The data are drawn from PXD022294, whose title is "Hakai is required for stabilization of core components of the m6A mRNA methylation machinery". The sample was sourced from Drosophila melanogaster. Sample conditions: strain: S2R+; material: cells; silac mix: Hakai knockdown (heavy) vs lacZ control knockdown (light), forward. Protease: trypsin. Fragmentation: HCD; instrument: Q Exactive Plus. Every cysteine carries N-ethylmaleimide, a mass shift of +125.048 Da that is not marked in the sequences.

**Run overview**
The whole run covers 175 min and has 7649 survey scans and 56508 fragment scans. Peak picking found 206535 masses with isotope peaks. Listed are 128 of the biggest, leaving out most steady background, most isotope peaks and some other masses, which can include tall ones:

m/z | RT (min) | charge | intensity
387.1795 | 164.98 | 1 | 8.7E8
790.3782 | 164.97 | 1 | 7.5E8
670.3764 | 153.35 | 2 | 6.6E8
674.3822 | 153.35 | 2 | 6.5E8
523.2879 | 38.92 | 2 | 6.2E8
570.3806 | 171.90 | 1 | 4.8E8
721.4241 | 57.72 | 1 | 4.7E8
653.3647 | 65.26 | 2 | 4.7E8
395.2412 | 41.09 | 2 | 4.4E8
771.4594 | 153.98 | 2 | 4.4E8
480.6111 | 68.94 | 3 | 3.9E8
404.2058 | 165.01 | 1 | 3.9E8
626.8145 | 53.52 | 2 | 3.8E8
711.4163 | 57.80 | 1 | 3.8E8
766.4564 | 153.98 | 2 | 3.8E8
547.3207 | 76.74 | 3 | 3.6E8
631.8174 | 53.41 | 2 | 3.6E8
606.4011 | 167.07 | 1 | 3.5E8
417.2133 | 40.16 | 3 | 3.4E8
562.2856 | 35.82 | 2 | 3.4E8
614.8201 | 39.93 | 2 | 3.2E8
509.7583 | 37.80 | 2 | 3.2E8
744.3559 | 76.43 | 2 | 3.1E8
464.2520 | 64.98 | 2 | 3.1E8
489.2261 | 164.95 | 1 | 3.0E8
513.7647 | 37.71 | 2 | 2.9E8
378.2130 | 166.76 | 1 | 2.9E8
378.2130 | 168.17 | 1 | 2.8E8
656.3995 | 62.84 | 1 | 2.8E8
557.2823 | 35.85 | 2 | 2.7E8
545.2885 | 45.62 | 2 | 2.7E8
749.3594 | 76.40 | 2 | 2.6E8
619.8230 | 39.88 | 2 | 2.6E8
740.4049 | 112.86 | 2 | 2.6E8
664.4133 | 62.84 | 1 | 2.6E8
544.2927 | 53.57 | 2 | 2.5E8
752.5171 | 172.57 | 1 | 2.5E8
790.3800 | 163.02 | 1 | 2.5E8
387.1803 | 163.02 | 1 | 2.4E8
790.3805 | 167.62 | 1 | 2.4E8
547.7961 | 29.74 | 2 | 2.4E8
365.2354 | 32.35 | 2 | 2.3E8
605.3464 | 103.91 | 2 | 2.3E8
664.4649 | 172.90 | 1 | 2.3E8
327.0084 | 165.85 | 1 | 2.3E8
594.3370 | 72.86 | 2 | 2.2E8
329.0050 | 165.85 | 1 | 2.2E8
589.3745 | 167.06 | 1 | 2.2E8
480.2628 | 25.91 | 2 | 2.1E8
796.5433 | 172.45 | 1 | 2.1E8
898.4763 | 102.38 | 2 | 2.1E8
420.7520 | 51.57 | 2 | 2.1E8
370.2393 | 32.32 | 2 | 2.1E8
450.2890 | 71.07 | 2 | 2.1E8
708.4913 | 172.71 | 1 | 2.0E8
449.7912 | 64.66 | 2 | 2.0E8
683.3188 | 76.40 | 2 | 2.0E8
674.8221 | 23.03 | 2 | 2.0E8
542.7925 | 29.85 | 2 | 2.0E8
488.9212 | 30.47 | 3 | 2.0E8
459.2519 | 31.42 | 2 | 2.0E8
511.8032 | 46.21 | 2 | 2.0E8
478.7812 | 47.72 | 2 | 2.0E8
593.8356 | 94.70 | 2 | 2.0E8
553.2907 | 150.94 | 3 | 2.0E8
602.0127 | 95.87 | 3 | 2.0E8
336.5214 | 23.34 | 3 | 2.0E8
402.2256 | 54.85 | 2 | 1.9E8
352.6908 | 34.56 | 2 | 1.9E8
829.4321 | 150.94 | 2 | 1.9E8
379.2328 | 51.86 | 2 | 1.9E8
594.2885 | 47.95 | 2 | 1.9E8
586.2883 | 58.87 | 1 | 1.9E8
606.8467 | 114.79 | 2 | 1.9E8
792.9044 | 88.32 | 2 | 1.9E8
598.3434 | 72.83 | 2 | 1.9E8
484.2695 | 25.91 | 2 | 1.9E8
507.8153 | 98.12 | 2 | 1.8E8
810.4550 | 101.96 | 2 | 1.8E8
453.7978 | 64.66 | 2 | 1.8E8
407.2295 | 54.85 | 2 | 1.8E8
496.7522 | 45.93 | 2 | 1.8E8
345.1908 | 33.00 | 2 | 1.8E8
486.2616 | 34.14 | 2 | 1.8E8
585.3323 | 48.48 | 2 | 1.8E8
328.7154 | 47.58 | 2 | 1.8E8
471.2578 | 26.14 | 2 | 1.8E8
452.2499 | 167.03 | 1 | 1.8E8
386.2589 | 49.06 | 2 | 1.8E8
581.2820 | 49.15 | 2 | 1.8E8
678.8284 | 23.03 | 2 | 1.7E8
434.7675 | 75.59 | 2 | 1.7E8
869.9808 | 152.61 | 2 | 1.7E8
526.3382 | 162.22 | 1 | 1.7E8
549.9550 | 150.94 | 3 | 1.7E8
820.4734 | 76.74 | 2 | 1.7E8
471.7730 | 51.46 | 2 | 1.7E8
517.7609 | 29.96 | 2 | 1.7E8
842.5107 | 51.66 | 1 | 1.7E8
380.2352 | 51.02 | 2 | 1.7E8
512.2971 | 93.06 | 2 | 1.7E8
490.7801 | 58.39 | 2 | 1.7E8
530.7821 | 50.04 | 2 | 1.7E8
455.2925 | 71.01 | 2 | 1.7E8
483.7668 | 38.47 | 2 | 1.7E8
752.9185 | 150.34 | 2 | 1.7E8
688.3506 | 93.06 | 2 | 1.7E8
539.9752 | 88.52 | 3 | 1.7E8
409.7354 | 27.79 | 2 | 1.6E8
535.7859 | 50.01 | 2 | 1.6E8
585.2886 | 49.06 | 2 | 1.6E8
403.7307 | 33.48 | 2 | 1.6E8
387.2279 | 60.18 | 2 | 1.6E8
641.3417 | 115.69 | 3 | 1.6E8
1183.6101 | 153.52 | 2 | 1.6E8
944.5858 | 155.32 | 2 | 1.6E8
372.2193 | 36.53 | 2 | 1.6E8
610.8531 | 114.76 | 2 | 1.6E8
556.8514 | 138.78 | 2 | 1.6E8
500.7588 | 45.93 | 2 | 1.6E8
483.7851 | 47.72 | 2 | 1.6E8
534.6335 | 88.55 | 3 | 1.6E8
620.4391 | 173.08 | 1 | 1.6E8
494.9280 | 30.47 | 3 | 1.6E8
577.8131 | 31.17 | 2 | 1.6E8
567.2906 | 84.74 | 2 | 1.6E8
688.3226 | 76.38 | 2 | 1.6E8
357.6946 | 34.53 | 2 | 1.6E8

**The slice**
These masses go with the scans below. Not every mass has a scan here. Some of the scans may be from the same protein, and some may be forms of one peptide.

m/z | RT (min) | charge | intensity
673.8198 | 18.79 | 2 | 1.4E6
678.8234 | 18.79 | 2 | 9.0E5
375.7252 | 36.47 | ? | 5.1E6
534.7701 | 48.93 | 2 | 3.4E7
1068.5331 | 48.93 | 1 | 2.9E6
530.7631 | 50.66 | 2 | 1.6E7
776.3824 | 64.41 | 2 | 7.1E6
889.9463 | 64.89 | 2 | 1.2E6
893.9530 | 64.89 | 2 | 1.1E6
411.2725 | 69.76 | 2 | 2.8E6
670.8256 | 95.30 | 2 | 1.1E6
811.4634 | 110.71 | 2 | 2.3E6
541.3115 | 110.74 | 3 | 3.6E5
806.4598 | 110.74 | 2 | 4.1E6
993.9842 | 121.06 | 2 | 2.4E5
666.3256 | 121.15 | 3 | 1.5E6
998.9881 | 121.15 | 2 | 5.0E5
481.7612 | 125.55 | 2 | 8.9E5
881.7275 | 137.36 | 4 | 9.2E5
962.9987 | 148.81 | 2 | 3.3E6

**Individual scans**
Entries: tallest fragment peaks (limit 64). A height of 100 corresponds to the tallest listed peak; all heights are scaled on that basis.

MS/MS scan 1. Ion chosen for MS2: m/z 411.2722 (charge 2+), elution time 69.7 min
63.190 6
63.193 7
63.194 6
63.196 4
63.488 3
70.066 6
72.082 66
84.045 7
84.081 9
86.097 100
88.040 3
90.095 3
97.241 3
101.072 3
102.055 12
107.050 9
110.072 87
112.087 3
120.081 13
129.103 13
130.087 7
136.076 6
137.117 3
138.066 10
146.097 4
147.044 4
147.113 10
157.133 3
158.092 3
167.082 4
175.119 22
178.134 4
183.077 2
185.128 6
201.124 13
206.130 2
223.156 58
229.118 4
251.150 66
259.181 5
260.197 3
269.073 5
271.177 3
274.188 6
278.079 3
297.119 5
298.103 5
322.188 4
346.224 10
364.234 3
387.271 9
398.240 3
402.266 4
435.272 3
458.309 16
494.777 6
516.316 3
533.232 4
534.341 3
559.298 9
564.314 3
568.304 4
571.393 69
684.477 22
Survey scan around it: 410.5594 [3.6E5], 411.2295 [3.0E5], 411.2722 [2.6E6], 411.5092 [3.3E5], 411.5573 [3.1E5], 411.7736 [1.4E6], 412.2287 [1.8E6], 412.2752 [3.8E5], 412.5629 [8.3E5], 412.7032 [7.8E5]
Peptide matches:
#1 HLLGLLR (confidence 0.99)
From: Poly(A) RNA polymerase, mitochondrial (MTPAP, O46102)
Explained peaks: 175.119 is y1 +R; 458.309 is y4 +GLL; 571.393 is y5 +L; 684.477 is y6 +L; 251.150 is b2 +HL; 364.234 is b3 +L; 534.341 is b5 +GL; 158.092 is y1-17; 271.177 is y2-17; 346.224 is b3-18; 223.156 is a2; 402.266 is precursor-18^2; 86.097 is Imm-L/I; 110.072 is Imm-H; 112.087 is Imm-R-17

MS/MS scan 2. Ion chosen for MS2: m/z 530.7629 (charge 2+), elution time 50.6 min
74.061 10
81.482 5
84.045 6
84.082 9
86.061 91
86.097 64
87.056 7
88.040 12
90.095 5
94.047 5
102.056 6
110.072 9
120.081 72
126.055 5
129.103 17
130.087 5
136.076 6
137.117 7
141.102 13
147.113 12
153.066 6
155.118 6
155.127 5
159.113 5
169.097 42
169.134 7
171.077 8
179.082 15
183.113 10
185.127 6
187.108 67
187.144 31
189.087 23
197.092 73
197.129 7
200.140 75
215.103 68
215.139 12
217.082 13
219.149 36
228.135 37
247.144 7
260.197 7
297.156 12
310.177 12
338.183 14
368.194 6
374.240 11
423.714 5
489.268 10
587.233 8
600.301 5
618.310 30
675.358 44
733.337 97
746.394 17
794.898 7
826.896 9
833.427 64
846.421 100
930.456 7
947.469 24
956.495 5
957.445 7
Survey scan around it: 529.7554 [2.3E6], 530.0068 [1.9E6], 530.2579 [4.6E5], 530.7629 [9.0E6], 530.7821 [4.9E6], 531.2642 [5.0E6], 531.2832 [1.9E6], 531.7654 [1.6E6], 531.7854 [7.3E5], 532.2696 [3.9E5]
Peptide matches:
#1 DVVEDENLK (confidence 0.75)
From: V-type proton ATPase subunit a (Vha100-5, Q9VKF6), if the peptide is right
Explained peaks: 147.113 is y1 +K; 260.197 is y2 +L; 374.240 is y3 +N; 618.310 is y5 +DE; 846.421 is y7 +VE; 423.714 is y7^2; 215.103 is b2 +DV; 129.103 is y1-18; 130.087 is y1-17; 600.301 is y5-18; 197.092 is b2-18; 88.040 is a1; 187.108 is a2; 84.045 is Imm-E-18; 84.082 is Imm-K-17; 86.097 is Imm-L/I; 87.056 is Imm-N; 102.056 is Imm-E

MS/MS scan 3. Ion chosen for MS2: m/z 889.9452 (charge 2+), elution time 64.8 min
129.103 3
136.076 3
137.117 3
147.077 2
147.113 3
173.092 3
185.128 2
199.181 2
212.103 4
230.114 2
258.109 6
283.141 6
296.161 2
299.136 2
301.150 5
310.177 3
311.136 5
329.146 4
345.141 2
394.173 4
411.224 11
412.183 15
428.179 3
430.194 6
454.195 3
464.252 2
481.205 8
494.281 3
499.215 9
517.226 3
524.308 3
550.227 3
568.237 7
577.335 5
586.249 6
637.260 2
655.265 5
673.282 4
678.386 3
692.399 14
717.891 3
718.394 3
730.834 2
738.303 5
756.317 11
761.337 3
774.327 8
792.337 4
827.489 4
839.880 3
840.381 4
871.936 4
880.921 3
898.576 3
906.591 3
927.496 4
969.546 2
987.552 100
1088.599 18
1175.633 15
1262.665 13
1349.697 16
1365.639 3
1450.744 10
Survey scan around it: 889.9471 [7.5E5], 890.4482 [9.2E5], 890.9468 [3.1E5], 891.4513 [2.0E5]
Peptide matches:
#1 EAGATSSSTPPTPAITYK (confidence 0.99)
From: Poly(A) RNA polymerase, mitochondrial (MTPAP, O46102)
Explained peaks: 147.113 is y1 +K; 310.177 is y2 +Y; 411.224 is y3 +T; 524.308 is y4 +I; 692.399 is y6 +PA; 987.552 is y9 +PPT; 494.281 is y9^2; 1088.599 is y10 +T; 1175.633 is y11 +S; 1262.665 is y12 +S; 1349.697 is y13 +S; 1450.744 is y14 +T; 258.109 is b3 +EAG; 329.146 is b4 +A; 430.194 is b5 +T; 517.226 is b6 +S; 792.337 is b9 +SST; 129.103 is y1-18; 577.335 is y5-18; 969.546 is y9-18; 311.136 is b4-18; 412.183 is b5-18; 499.215 is b6-18; 586.249 is b7-18; 673.282 is b8-18; 774.327 is b9-18; 173.092 is a2; 230.114 is a3; 301.150 is a4; 185.128 is int AI; 296.161 is int TPP; 464.252 is int PPTPA; 136.076 is Imm-Y

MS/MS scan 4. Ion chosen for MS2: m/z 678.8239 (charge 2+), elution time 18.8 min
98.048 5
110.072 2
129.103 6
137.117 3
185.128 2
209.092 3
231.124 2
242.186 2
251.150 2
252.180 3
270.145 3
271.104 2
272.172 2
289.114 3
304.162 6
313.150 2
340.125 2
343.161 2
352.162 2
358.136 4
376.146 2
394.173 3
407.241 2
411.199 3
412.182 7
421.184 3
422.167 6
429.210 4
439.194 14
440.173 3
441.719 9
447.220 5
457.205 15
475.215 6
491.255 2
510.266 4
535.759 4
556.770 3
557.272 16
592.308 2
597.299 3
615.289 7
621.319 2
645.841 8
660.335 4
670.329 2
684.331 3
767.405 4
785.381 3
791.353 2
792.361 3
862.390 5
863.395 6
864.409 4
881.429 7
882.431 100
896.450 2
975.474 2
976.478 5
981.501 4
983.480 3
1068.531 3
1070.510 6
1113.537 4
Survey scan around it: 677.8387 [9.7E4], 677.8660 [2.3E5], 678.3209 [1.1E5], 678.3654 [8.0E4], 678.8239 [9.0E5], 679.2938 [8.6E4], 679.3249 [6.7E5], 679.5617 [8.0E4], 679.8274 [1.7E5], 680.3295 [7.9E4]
Peptide matches:
#1 GSGSSVPTSSPNNR[+10.0083] (confidence 0.99)
From: Poly(A) RNA polymerase, mitochondrial (MTPAP, O46102)
Explained peaks: 185.128 is y1 +R[+10.0083]; 510.266 is y4 +PNN; 597.299 is y5 +S; 684.331 is y6 +S; 785.381 is y7 +T; 882.431 is y8 +P; 441.719 is y8^2; 981.501 is y9 +V; 491.255 is y9^2; 1068.531 is y10 +S; 289.114 is b4; 376.146 is b5 +S; 475.215 is b6 +V; 271.104 is b4-18; 358.136 is b5-18; 457.205 is b6-18; 447.220 is a6

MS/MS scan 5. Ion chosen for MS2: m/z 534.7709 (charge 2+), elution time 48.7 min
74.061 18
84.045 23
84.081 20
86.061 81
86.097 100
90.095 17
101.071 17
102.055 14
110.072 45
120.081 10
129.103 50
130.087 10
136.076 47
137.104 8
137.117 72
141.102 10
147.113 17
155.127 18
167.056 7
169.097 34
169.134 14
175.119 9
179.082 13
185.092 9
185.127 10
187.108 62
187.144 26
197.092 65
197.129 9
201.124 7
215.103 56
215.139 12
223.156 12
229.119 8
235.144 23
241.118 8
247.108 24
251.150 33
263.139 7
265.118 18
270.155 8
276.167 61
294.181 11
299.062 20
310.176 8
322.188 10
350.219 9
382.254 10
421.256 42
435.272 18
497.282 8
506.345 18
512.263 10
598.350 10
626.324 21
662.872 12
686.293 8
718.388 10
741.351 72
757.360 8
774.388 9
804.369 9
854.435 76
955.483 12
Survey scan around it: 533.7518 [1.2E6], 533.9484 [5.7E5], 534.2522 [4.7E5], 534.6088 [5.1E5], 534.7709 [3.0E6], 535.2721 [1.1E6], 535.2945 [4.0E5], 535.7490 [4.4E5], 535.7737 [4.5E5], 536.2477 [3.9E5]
Peptide matches:
#1 DVVEDENLK[+8.0142] (confidence 0.95)
From: V-type proton ATPase subunit a (Vha100-5, Q9VKF6)
Explained peaks: 155.127 is y1 +K[+8.0142]; 382.254 is y3 +NL; 626.324 is y5 +DE; 854.435 is y7 +VE; 215.103 is b2 +DV; 137.117 is y1-18; 197.092 is b2-18; 187.108 is a2; 84.045 is Imm-E-18; 86.097 is Imm-L/I; 102.055 is Imm-E

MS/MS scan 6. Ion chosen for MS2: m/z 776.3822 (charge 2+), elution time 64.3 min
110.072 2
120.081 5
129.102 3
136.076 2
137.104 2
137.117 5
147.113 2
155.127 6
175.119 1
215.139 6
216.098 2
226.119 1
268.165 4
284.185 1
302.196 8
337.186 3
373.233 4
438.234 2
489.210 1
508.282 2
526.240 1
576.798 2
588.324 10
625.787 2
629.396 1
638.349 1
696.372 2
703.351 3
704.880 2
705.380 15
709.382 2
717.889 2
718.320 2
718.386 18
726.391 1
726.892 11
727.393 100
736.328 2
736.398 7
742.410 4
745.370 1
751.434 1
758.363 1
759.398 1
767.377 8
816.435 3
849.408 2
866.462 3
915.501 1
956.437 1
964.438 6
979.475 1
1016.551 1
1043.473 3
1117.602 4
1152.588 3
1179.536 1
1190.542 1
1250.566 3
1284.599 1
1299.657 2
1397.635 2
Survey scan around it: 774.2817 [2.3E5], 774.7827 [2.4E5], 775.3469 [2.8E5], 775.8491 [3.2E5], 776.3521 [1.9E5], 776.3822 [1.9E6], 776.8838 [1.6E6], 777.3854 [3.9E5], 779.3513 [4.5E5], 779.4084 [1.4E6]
Peptide matches: unknown

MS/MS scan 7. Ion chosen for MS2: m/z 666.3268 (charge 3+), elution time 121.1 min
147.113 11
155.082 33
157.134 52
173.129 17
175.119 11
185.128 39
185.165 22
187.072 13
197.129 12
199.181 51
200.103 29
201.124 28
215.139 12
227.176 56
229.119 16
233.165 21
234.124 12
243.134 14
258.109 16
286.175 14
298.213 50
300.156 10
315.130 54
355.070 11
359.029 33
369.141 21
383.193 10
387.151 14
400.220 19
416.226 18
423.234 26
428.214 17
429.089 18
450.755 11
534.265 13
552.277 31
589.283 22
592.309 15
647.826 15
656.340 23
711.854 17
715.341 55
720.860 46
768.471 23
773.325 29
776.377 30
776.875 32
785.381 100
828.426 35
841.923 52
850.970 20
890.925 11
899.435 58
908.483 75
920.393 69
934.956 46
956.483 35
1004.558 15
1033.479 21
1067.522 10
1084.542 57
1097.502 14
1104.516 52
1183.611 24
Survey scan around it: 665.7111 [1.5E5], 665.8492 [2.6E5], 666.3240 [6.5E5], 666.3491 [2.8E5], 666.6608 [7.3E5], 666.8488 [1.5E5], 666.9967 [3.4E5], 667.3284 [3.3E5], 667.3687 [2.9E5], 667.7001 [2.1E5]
Peptide matches:
#1 GAADIEEQVQQLYEHTR[+10.0083] (confidence 0.99)
From: Poly(A) RNA polymerase, mitochondrial (MTPAP, O46102)
Explained peaks: 185.128 is y1 +R[+10.0083]; 286.175 is y2 +T; 423.234 is y3 +H; 552.277 is y4 +E; 715.341 is y5 +Y; 828.426 is y6 +L; 956.483 is y7 +Q; 1084.542 is y8 +Q; 1183.611 is y9 +V; 592.309 is y9^2; 656.340 is y10^2 +Q; 720.860 is y11^2 +E; 785.381 is y12^2 +E; 841.923 is y13^2 +I; 899.435 is y14^2 +D; 934.956 is y15^2 +A; 200.103 is b3 +GAA; 315.130 is b4 +D; 428.214 is b5 +I; 534.265 is y4-18; 1067.522 is y8-17; 647.826 is y10-17^2; 711.854 is y11-18^2; 776.377 is y12-18^2; 776.875 is y12-17^2; 890.925 is y14-17^2; 400.220 is a5; 187.072 is int AD; 201.124 is int DI-28; 215.139 is int IE-28; 229.119 is int DI; 243.134 is int IE; 258.109 is int EQ; 300.156 is int ADI; 369.141 is int EEQ-18; 387.151 is int EEQ

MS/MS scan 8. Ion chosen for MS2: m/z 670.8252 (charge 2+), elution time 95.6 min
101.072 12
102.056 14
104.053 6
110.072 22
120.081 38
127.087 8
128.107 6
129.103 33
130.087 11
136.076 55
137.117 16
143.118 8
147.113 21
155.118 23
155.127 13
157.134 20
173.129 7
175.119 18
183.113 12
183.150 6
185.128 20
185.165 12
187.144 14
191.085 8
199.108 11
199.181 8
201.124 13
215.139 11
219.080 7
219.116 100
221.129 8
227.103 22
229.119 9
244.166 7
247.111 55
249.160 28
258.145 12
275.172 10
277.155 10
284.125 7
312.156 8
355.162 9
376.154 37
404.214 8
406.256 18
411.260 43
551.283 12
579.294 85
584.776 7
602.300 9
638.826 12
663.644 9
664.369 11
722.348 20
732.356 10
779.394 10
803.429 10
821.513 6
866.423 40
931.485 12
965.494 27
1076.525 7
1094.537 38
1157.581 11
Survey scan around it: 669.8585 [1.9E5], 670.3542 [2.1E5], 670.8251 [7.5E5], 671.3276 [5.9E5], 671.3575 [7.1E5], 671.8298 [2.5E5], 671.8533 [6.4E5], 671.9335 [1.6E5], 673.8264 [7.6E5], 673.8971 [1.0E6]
Peptide matches:
#1 M[+15.9949]VEVSDLFEQK (confidence 0.99)
From: Poly(A) RNA polymerase, mitochondrial (MTPAP, O46102)
Explained peaks: 147.113 is y1 +K; 275.172 is y2 +Q; 404.214 is y3 +E; 551.283 is y4 +F; 664.369 is y5 +L; 779.394 is y6 +D; 866.423 is y7 +S; 965.494 is y8 +V; 1094.537 is y9 +E; 247.111 is b2 +M[+15.9949]V; 376.154 is b3 +E; 129.103 is y1-18; 130.087 is y1-17; 258.145 is y2-17; 1076.525 is y9-18; 183.113 is b2-64; 312.156 is b3-64; 219.116 is a2; 638.826 is precursor-64^2; 101.072 is Imm-Q; 102.056 is Imm-E; 104.053 is Imm-M; 120.081 is Imm-F

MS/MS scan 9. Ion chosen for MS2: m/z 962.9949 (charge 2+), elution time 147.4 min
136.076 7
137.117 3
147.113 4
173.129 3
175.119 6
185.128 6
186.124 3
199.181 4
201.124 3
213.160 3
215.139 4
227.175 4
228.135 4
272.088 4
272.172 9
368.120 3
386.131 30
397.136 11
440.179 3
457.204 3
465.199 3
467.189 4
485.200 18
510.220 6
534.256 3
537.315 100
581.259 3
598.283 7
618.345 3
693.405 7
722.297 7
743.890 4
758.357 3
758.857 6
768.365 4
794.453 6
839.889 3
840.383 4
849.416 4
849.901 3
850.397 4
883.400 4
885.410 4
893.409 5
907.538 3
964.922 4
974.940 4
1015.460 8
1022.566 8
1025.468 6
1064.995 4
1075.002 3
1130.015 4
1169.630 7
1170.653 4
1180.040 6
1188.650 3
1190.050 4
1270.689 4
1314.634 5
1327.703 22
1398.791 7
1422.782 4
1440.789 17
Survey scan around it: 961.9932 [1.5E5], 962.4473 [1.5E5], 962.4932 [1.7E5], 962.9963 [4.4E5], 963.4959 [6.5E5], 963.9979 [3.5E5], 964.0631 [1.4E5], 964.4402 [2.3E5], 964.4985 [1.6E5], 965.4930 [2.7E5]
Peptide matches: unknown

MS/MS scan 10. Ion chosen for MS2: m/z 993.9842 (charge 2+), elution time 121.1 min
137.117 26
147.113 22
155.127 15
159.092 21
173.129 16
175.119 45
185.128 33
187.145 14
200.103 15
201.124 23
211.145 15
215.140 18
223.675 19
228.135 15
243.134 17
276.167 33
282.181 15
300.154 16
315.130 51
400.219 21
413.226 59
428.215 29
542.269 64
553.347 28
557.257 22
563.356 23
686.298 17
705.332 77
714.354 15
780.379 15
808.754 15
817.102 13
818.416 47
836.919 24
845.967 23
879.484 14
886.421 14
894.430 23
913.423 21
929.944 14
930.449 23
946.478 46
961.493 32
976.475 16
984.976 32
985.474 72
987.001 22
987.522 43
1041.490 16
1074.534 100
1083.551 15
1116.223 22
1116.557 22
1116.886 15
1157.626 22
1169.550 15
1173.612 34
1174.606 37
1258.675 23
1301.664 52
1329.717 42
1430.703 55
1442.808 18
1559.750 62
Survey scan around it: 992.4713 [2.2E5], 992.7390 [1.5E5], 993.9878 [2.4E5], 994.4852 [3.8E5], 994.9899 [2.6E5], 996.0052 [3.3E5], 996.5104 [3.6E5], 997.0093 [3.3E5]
Against scan 7, this peptide measures about 10.00 Da lighter. Shared peaks include that scan's b3, b4 and b5. Shifted by that mass: that scan's y1 to 175.119, y2 to 276.167, y3 to 413.226, y4 to 542.269, y5 to 705.332.
Peptide matches:
#1 GAADIEEQVQQLYEHTR (confidence 0.99)
From: Poly(A) RNA polymerase, mitochondrial (MTPAP, O46102)
Explained peaks: 175.119 is y1 +R; 276.167 is y2 +T; 413.226 is y3 +H; 542.269 is y4 +E; 705.332 is y5 +Y; 818.416 is y6 +L; 946.478 is y7 +Q; 1074.534 is y8 +Q; 1173.612 is y9 +V; 1301.664 is y10 +Q; 1430.703 is y11 +E; 1559.750 is y12 +E; 780.379 is y12^2; 836.919 is y13^2 +I; 894.430 is y14^2 +D; 929.944 is y15^2 +A; 200.103 is b3 +GAA; 315.130 is b4 +D; 428.215 is b5 +I; 557.257 is b6 +E; 686.298 is b7 +E; 913.423 is b9 +QV; 1041.490 is b10 +Q; 1169.550 is b11 +Q; 400.219 is a5; 984.976 is precursor-18^2; 985.474 is precursor-17^2; 215.140 is int IE-28; 228.135 is int QV; 243.134 is int IE; 300.154 is int ADI; 930.449 is y15^2 M+1; 1174.606 is y9 M+1

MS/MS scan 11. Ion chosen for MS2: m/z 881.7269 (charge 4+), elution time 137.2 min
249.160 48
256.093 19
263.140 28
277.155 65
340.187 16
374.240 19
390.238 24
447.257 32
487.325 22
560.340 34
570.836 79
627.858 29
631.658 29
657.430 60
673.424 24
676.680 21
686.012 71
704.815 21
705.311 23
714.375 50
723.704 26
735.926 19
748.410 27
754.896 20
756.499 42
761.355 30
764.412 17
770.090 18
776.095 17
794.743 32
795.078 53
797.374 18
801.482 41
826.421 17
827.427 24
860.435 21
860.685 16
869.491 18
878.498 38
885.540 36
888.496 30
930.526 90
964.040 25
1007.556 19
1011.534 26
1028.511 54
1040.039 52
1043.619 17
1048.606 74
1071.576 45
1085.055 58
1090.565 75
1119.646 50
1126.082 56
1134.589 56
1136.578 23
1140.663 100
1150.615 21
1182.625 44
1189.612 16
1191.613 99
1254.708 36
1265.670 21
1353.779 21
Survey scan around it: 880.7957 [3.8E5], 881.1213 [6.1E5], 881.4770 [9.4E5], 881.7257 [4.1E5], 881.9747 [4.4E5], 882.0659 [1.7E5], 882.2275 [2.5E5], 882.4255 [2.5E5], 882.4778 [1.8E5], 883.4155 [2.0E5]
Peptide matches:
#1 AISLNEGKPLSKPDHSAM[+15.9949]YIVNPLEQLLNVSK selected as M+2 (confidence 0.90)
From: Poly(A) RNA polymerase, mitochondrial (MTPAP, O46102)
Explained peaks: 447.257 is y4; 560.340 is y5 +L; 673.424 is y6 +L; 801.482 is y7 +Q; 930.526 is y8 +E; 1043.619 is y9 +L; 1140.663 is y10 +P; 570.836 is y10^2; 1254.708 is y11 +N; 627.858 is y11^2; 1353.779 is y12 +V; 631.658 is b18^3; 1028.511 is b19^2 +Y; 686.012 is b19^3; 1085.055 is b20^2 +I; 723.704 is b20^3; 1134.589 is b21^2 +V; 1191.613 is b22^2 +N; 794.743 is b22^3; 1126.082 is b21-17^2; 249.160 is int YI-28; 277.155 is int YI; 340.187 is int PLE; 795.078 is b22^3 M+1

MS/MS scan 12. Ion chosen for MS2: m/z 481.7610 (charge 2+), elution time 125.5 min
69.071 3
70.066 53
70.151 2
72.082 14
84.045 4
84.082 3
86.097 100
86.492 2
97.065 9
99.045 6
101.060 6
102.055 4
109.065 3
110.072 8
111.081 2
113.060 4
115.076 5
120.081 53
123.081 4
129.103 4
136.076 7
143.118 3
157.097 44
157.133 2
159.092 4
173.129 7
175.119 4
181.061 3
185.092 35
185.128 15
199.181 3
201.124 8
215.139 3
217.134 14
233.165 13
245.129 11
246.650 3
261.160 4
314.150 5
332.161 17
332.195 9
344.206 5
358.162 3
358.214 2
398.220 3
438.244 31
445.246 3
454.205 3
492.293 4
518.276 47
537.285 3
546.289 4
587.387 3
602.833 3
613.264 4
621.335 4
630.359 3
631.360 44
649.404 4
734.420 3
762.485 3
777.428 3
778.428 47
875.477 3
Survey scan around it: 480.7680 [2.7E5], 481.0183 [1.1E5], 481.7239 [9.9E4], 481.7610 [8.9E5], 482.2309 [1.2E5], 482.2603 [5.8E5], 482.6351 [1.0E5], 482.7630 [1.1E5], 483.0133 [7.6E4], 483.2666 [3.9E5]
Peptide matches:
#1 SPFLWFR[+10.0083] (confidence 0.99)
From: Poly(A) RNA polymerase, mitochondrial (MTPAP, O46102)
Explained peaks: 185.128 is y1 +R[+10.0083]; 332.195 is y2 +F; 518.276 is y3 +W; 631.360 is y4 +L; 778.428 is y5 +F; 875.477 is y6 +P; 438.244 is y6^2; 185.092 is b2 +SP; 332.161 is b3 +F; 445.246 is b4 +L; 314.150 is b3-18; 157.097 is a2; 217.134 is int PF-28; 233.165 is int FL-28; 245.129 is int PF; 261.160 is int FL; 358.214 is int PFL; 70.066 is Imm-P; 86.097 is Imm-L/I; 120.081 is Imm-F; 159.092 is Imm-W

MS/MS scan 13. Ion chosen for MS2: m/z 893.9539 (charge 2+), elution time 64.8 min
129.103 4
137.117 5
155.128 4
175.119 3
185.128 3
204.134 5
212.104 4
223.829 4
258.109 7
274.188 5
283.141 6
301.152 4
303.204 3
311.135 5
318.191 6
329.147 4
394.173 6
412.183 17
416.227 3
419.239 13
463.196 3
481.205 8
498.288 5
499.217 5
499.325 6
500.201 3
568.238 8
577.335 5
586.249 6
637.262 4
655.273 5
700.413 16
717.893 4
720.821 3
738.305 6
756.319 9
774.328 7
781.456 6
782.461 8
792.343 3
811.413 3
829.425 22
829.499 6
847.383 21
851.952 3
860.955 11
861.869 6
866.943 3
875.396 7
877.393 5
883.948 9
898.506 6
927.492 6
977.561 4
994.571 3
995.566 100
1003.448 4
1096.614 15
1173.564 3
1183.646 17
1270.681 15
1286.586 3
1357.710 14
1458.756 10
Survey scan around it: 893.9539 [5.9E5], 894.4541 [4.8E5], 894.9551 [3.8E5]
Relative to scan 3, the neutral mass is about 8.02 Da heavier. Recurring here: that scan's b3, b4 and b9. Shifted by that mass: that scan's y1 to 155.128, y2 to 318.191, y3 to 419.239, y6 to 700.413, y9 to 995.566.
Peptide matches:
#1 EAGATSSSTPPTPAITYK[+8.0142] (confidence 0.99)
From: Poly(A) RNA polymerase, mitochondrial (MTPAP, O46102)
Explained peaks: 155.128 is y1 +K[+8.0142]; 318.191 is y2 +Y; 419.239 is y3 +T; 700.413 is y6 +PAI; 898.506 is y8 +PT; 995.566 is y9 +P; 498.288 is y9^2; 1096.614 is y10 +T; 1183.646 is y11 +S; 1270.681 is y12 +S; 1357.710 is y13 +S; 1458.756 is y14 +T; 829.425 is y17^2 +AGA; 258.109 is b3 +EAG; 329.147 is b4 +A; 792.343 is b9; 137.117 is y1-18; 977.561 is y9-18; 311.135 is b4-18; 412.183 is b5-18; 499.217 is b6-18; 586.249 is b7-18; 774.328 is b9-18; 301.152 is a4; 185.128 is int AI; 577.335 is int PPTPAI

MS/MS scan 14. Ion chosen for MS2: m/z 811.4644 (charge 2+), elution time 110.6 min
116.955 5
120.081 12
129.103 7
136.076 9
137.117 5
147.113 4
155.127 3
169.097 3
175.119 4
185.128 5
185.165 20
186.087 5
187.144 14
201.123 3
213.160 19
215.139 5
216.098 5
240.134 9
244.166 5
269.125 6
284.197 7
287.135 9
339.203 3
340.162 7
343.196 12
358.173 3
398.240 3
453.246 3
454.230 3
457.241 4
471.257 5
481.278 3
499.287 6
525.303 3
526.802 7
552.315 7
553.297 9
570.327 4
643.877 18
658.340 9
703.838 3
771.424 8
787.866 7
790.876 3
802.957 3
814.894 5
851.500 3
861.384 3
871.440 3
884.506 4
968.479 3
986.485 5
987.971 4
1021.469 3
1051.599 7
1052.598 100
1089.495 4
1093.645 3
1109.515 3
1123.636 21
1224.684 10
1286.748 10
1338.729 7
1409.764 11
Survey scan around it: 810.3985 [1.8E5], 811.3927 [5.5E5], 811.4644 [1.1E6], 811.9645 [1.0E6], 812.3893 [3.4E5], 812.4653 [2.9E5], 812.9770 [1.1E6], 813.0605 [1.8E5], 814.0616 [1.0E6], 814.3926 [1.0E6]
Peptide matches:
#1 LVANTAPALLSLDGTR[+10.0083] (confidence 0.99)
From: Poly(A) RNA polymerase, mitochondrial (MTPAP, O46102)
Explained peaks: 185.128 is y1 +R[+10.0083]; 343.196 is y3 +GT; 658.340 is y6 +SLD; 771.424 is y7 +L; 884.506 is y8 +L; 1052.598 is y10 +PA; 526.802 is y10^2; 1123.636 is y11 +A; 1224.684 is y12 +T; 1338.729 is y13 +N; 1409.764 is y14 +A; 213.160 is b2 +LV; 284.197 is b3 +A; 398.240 is b4 +N; 499.287 is b5 +T; 570.327 is b6 +A; 851.500 is b9 +PAL; 481.278 is b5-18; 552.315 is b6-18; 553.297 is b6-17; 185.165 is a2; 169.097 is int AP; 186.087 is int AN; 201.123 is int LS; 216.098 is int NT; 240.134 is int APA; 269.125 is int ANT-18; 287.135 is int ANT; 358.173 is int ANTA

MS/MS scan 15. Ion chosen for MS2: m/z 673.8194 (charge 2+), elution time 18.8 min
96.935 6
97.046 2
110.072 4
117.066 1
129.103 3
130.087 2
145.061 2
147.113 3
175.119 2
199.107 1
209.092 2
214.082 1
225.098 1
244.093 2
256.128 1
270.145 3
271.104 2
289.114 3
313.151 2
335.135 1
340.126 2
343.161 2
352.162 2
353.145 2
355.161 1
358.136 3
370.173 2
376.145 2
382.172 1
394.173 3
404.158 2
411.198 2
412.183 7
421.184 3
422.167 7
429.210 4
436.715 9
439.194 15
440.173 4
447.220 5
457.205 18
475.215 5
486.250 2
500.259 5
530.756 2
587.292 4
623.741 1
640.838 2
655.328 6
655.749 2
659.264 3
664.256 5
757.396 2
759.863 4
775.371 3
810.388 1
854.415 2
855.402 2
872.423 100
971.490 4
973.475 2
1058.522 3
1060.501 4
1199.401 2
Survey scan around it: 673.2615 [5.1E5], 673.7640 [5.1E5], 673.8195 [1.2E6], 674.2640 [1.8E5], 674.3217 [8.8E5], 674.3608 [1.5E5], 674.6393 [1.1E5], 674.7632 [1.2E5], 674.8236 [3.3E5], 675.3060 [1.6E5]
Relative to scan 4, this peptide measures about 10.01 Da lighter. The peaks in common include scan 4's b4, b5 and b6. Shifted by that mass: that scan's y1 to 175.119, y4 to 500.259, y5 to 587.292, y7 to 775.371, y8 to 872.423.
Peptide matches:
#1 GSGSSVPTSSPNNR (confidence 0.99)
From: Poly(A) RNA polymerase, mitochondrial (MTPAP, O46102)
Explained peaks: 175.119 is y1 +R; 500.259 is y4 +PNN; 587.292 is y5 +S; 775.371 is y7 +TS; 872.423 is y8 +P; 436.715 is y8^2; 971.490 is y9 +V; 486.250 is y9^2; 1058.522 is y10 +S; 145.061 is b2 +GS; 289.114 is b4 +GS; 376.145 is b5 +S; 475.215 is b6 +V; 854.415 is y8-18; 855.402 is y8-17; 271.104 is b4-18; 358.136 is b5-18; 457.205 is b6-18; 117.066 is a2; 447.220 is a6; 199.107 is int PT

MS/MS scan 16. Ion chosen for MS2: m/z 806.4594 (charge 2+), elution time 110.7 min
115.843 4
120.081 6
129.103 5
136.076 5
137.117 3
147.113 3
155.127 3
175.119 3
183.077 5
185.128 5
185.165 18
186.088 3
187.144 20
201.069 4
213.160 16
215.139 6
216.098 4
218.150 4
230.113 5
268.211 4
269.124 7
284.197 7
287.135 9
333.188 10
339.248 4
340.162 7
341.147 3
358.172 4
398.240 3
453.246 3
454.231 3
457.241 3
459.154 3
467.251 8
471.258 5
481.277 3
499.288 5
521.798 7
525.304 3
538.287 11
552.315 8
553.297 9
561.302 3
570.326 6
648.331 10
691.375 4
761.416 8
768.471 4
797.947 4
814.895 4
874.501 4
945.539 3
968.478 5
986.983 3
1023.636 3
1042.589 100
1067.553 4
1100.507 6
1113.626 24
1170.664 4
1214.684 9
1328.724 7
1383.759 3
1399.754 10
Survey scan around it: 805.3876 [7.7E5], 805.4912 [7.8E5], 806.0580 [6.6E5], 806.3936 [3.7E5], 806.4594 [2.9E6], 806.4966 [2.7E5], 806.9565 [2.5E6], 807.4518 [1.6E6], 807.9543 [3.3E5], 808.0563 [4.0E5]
Compared with scan 14, the neutral mass is about 10.01 Da lighter. The peaks in common include scan 14's b2, b3, b4, b5 and b6. Shifted by that mass: that scan's y1 to 175.119, y3 to 333.188, y6 to 648.331, y7 to 761.416, y8 to 874.501.
Peptide matches:
#1 LVANTAPALLSLDGTR (confidence 0.99)
From: Poly(A) RNA polymerase, mitochondrial (MTPAP, O46102)
Explained peaks: 175.119 is y1 +R; 333.188 is y3 +GT; 561.302 is y5 +LD; 648.331 is y6 +S; 761.416 is y7 +L; 874.501 is y8 +L; 945.539 is y9 +A; 1042.589 is y10 +P; 521.798 is y10^2; 1113.626 is y11 +A; 1214.684 is y12 +T; 1328.724 is y13 +N; 1399.754 is y14 +A; 213.160 is b2 +LV; 284.197 is b3 +A; 398.240 is b4 +N; 499.288 is b5 +T; 570.326 is b6 +A; 691.375 is y14-18^2; 481.277 is b5-18; 552.315 is b6-18; 553.297 is b6-17; 185.165 is a2; 797.947 is precursor-17^2; 185.128 is int AL; 186.088 is int AN; 216.098 is int NT; 269.124 is int ANT-18; 287.135 is int ANT; 358.172 is int ANTA

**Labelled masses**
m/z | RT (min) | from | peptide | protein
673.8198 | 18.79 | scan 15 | GSGSSVPTSSPNNR | MTPAP
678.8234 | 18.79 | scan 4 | GSGSSVPTSSPNNR[+10.0083] | MTPAP
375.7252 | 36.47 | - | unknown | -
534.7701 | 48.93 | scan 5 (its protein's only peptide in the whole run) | DVVEDENLK[+8.0142] | Vha100-5 (rests on one peptide)
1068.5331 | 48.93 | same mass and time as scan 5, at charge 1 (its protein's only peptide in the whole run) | DVVEDENLK[+8.0142] | Vha100-5 (rests on one peptide)
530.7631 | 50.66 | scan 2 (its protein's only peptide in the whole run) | DVVEDENLK (uncertain) | Vha100-5, if the peptide is right (rests on one peptide)
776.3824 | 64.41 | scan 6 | unknown | -
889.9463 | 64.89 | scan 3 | EAGATSSSTPPTPAITYK | MTPAP
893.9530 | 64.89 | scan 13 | EAGATSSSTPPTPAITYK[+8.0142] | MTPAP
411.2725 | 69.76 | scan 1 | HLLGLLR | MTPAP
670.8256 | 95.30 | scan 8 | M[+15.9949]VEVSDLFEQK | MTPAP
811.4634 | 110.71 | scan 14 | LVANTAPALLSLDGTR[+10.0083] | MTPAP
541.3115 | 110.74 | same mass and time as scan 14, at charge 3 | LVANTAPALLSLDGTR[+10.0083] | MTPAP
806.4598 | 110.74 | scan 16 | LVANTAPALLSLDGTR | MTPAP
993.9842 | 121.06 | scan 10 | GAADIEEQVQQLYEHTR | MTPAP
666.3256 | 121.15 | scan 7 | GAADIEEQVQQLYEHTR[+10.0083] | MTPAP
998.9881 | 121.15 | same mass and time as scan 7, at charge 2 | GAADIEEQVQQLYEHTR[+10.0083] | MTPAP
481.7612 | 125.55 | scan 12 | SPFLWFR[+10.0083] | MTPAP
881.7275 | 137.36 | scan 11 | AISLNEGKPLSKPDHSAM[+15.9949]YIVNPLEQLLNVSK selected as M+2 | MTPAP
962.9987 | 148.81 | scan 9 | unknown | -

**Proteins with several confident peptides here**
- Scans 1, 3, 4, 7, 8, 10, 11, 12, 13, 14, 15 and 16: 8 peptides of Poly(A) RNA polymerase, mitochondrial (MTPAP, O46102). These scans cover residues 124-130, 141-156, 162-185, 448-479, 543-571 and 595-608 of its 612 residues.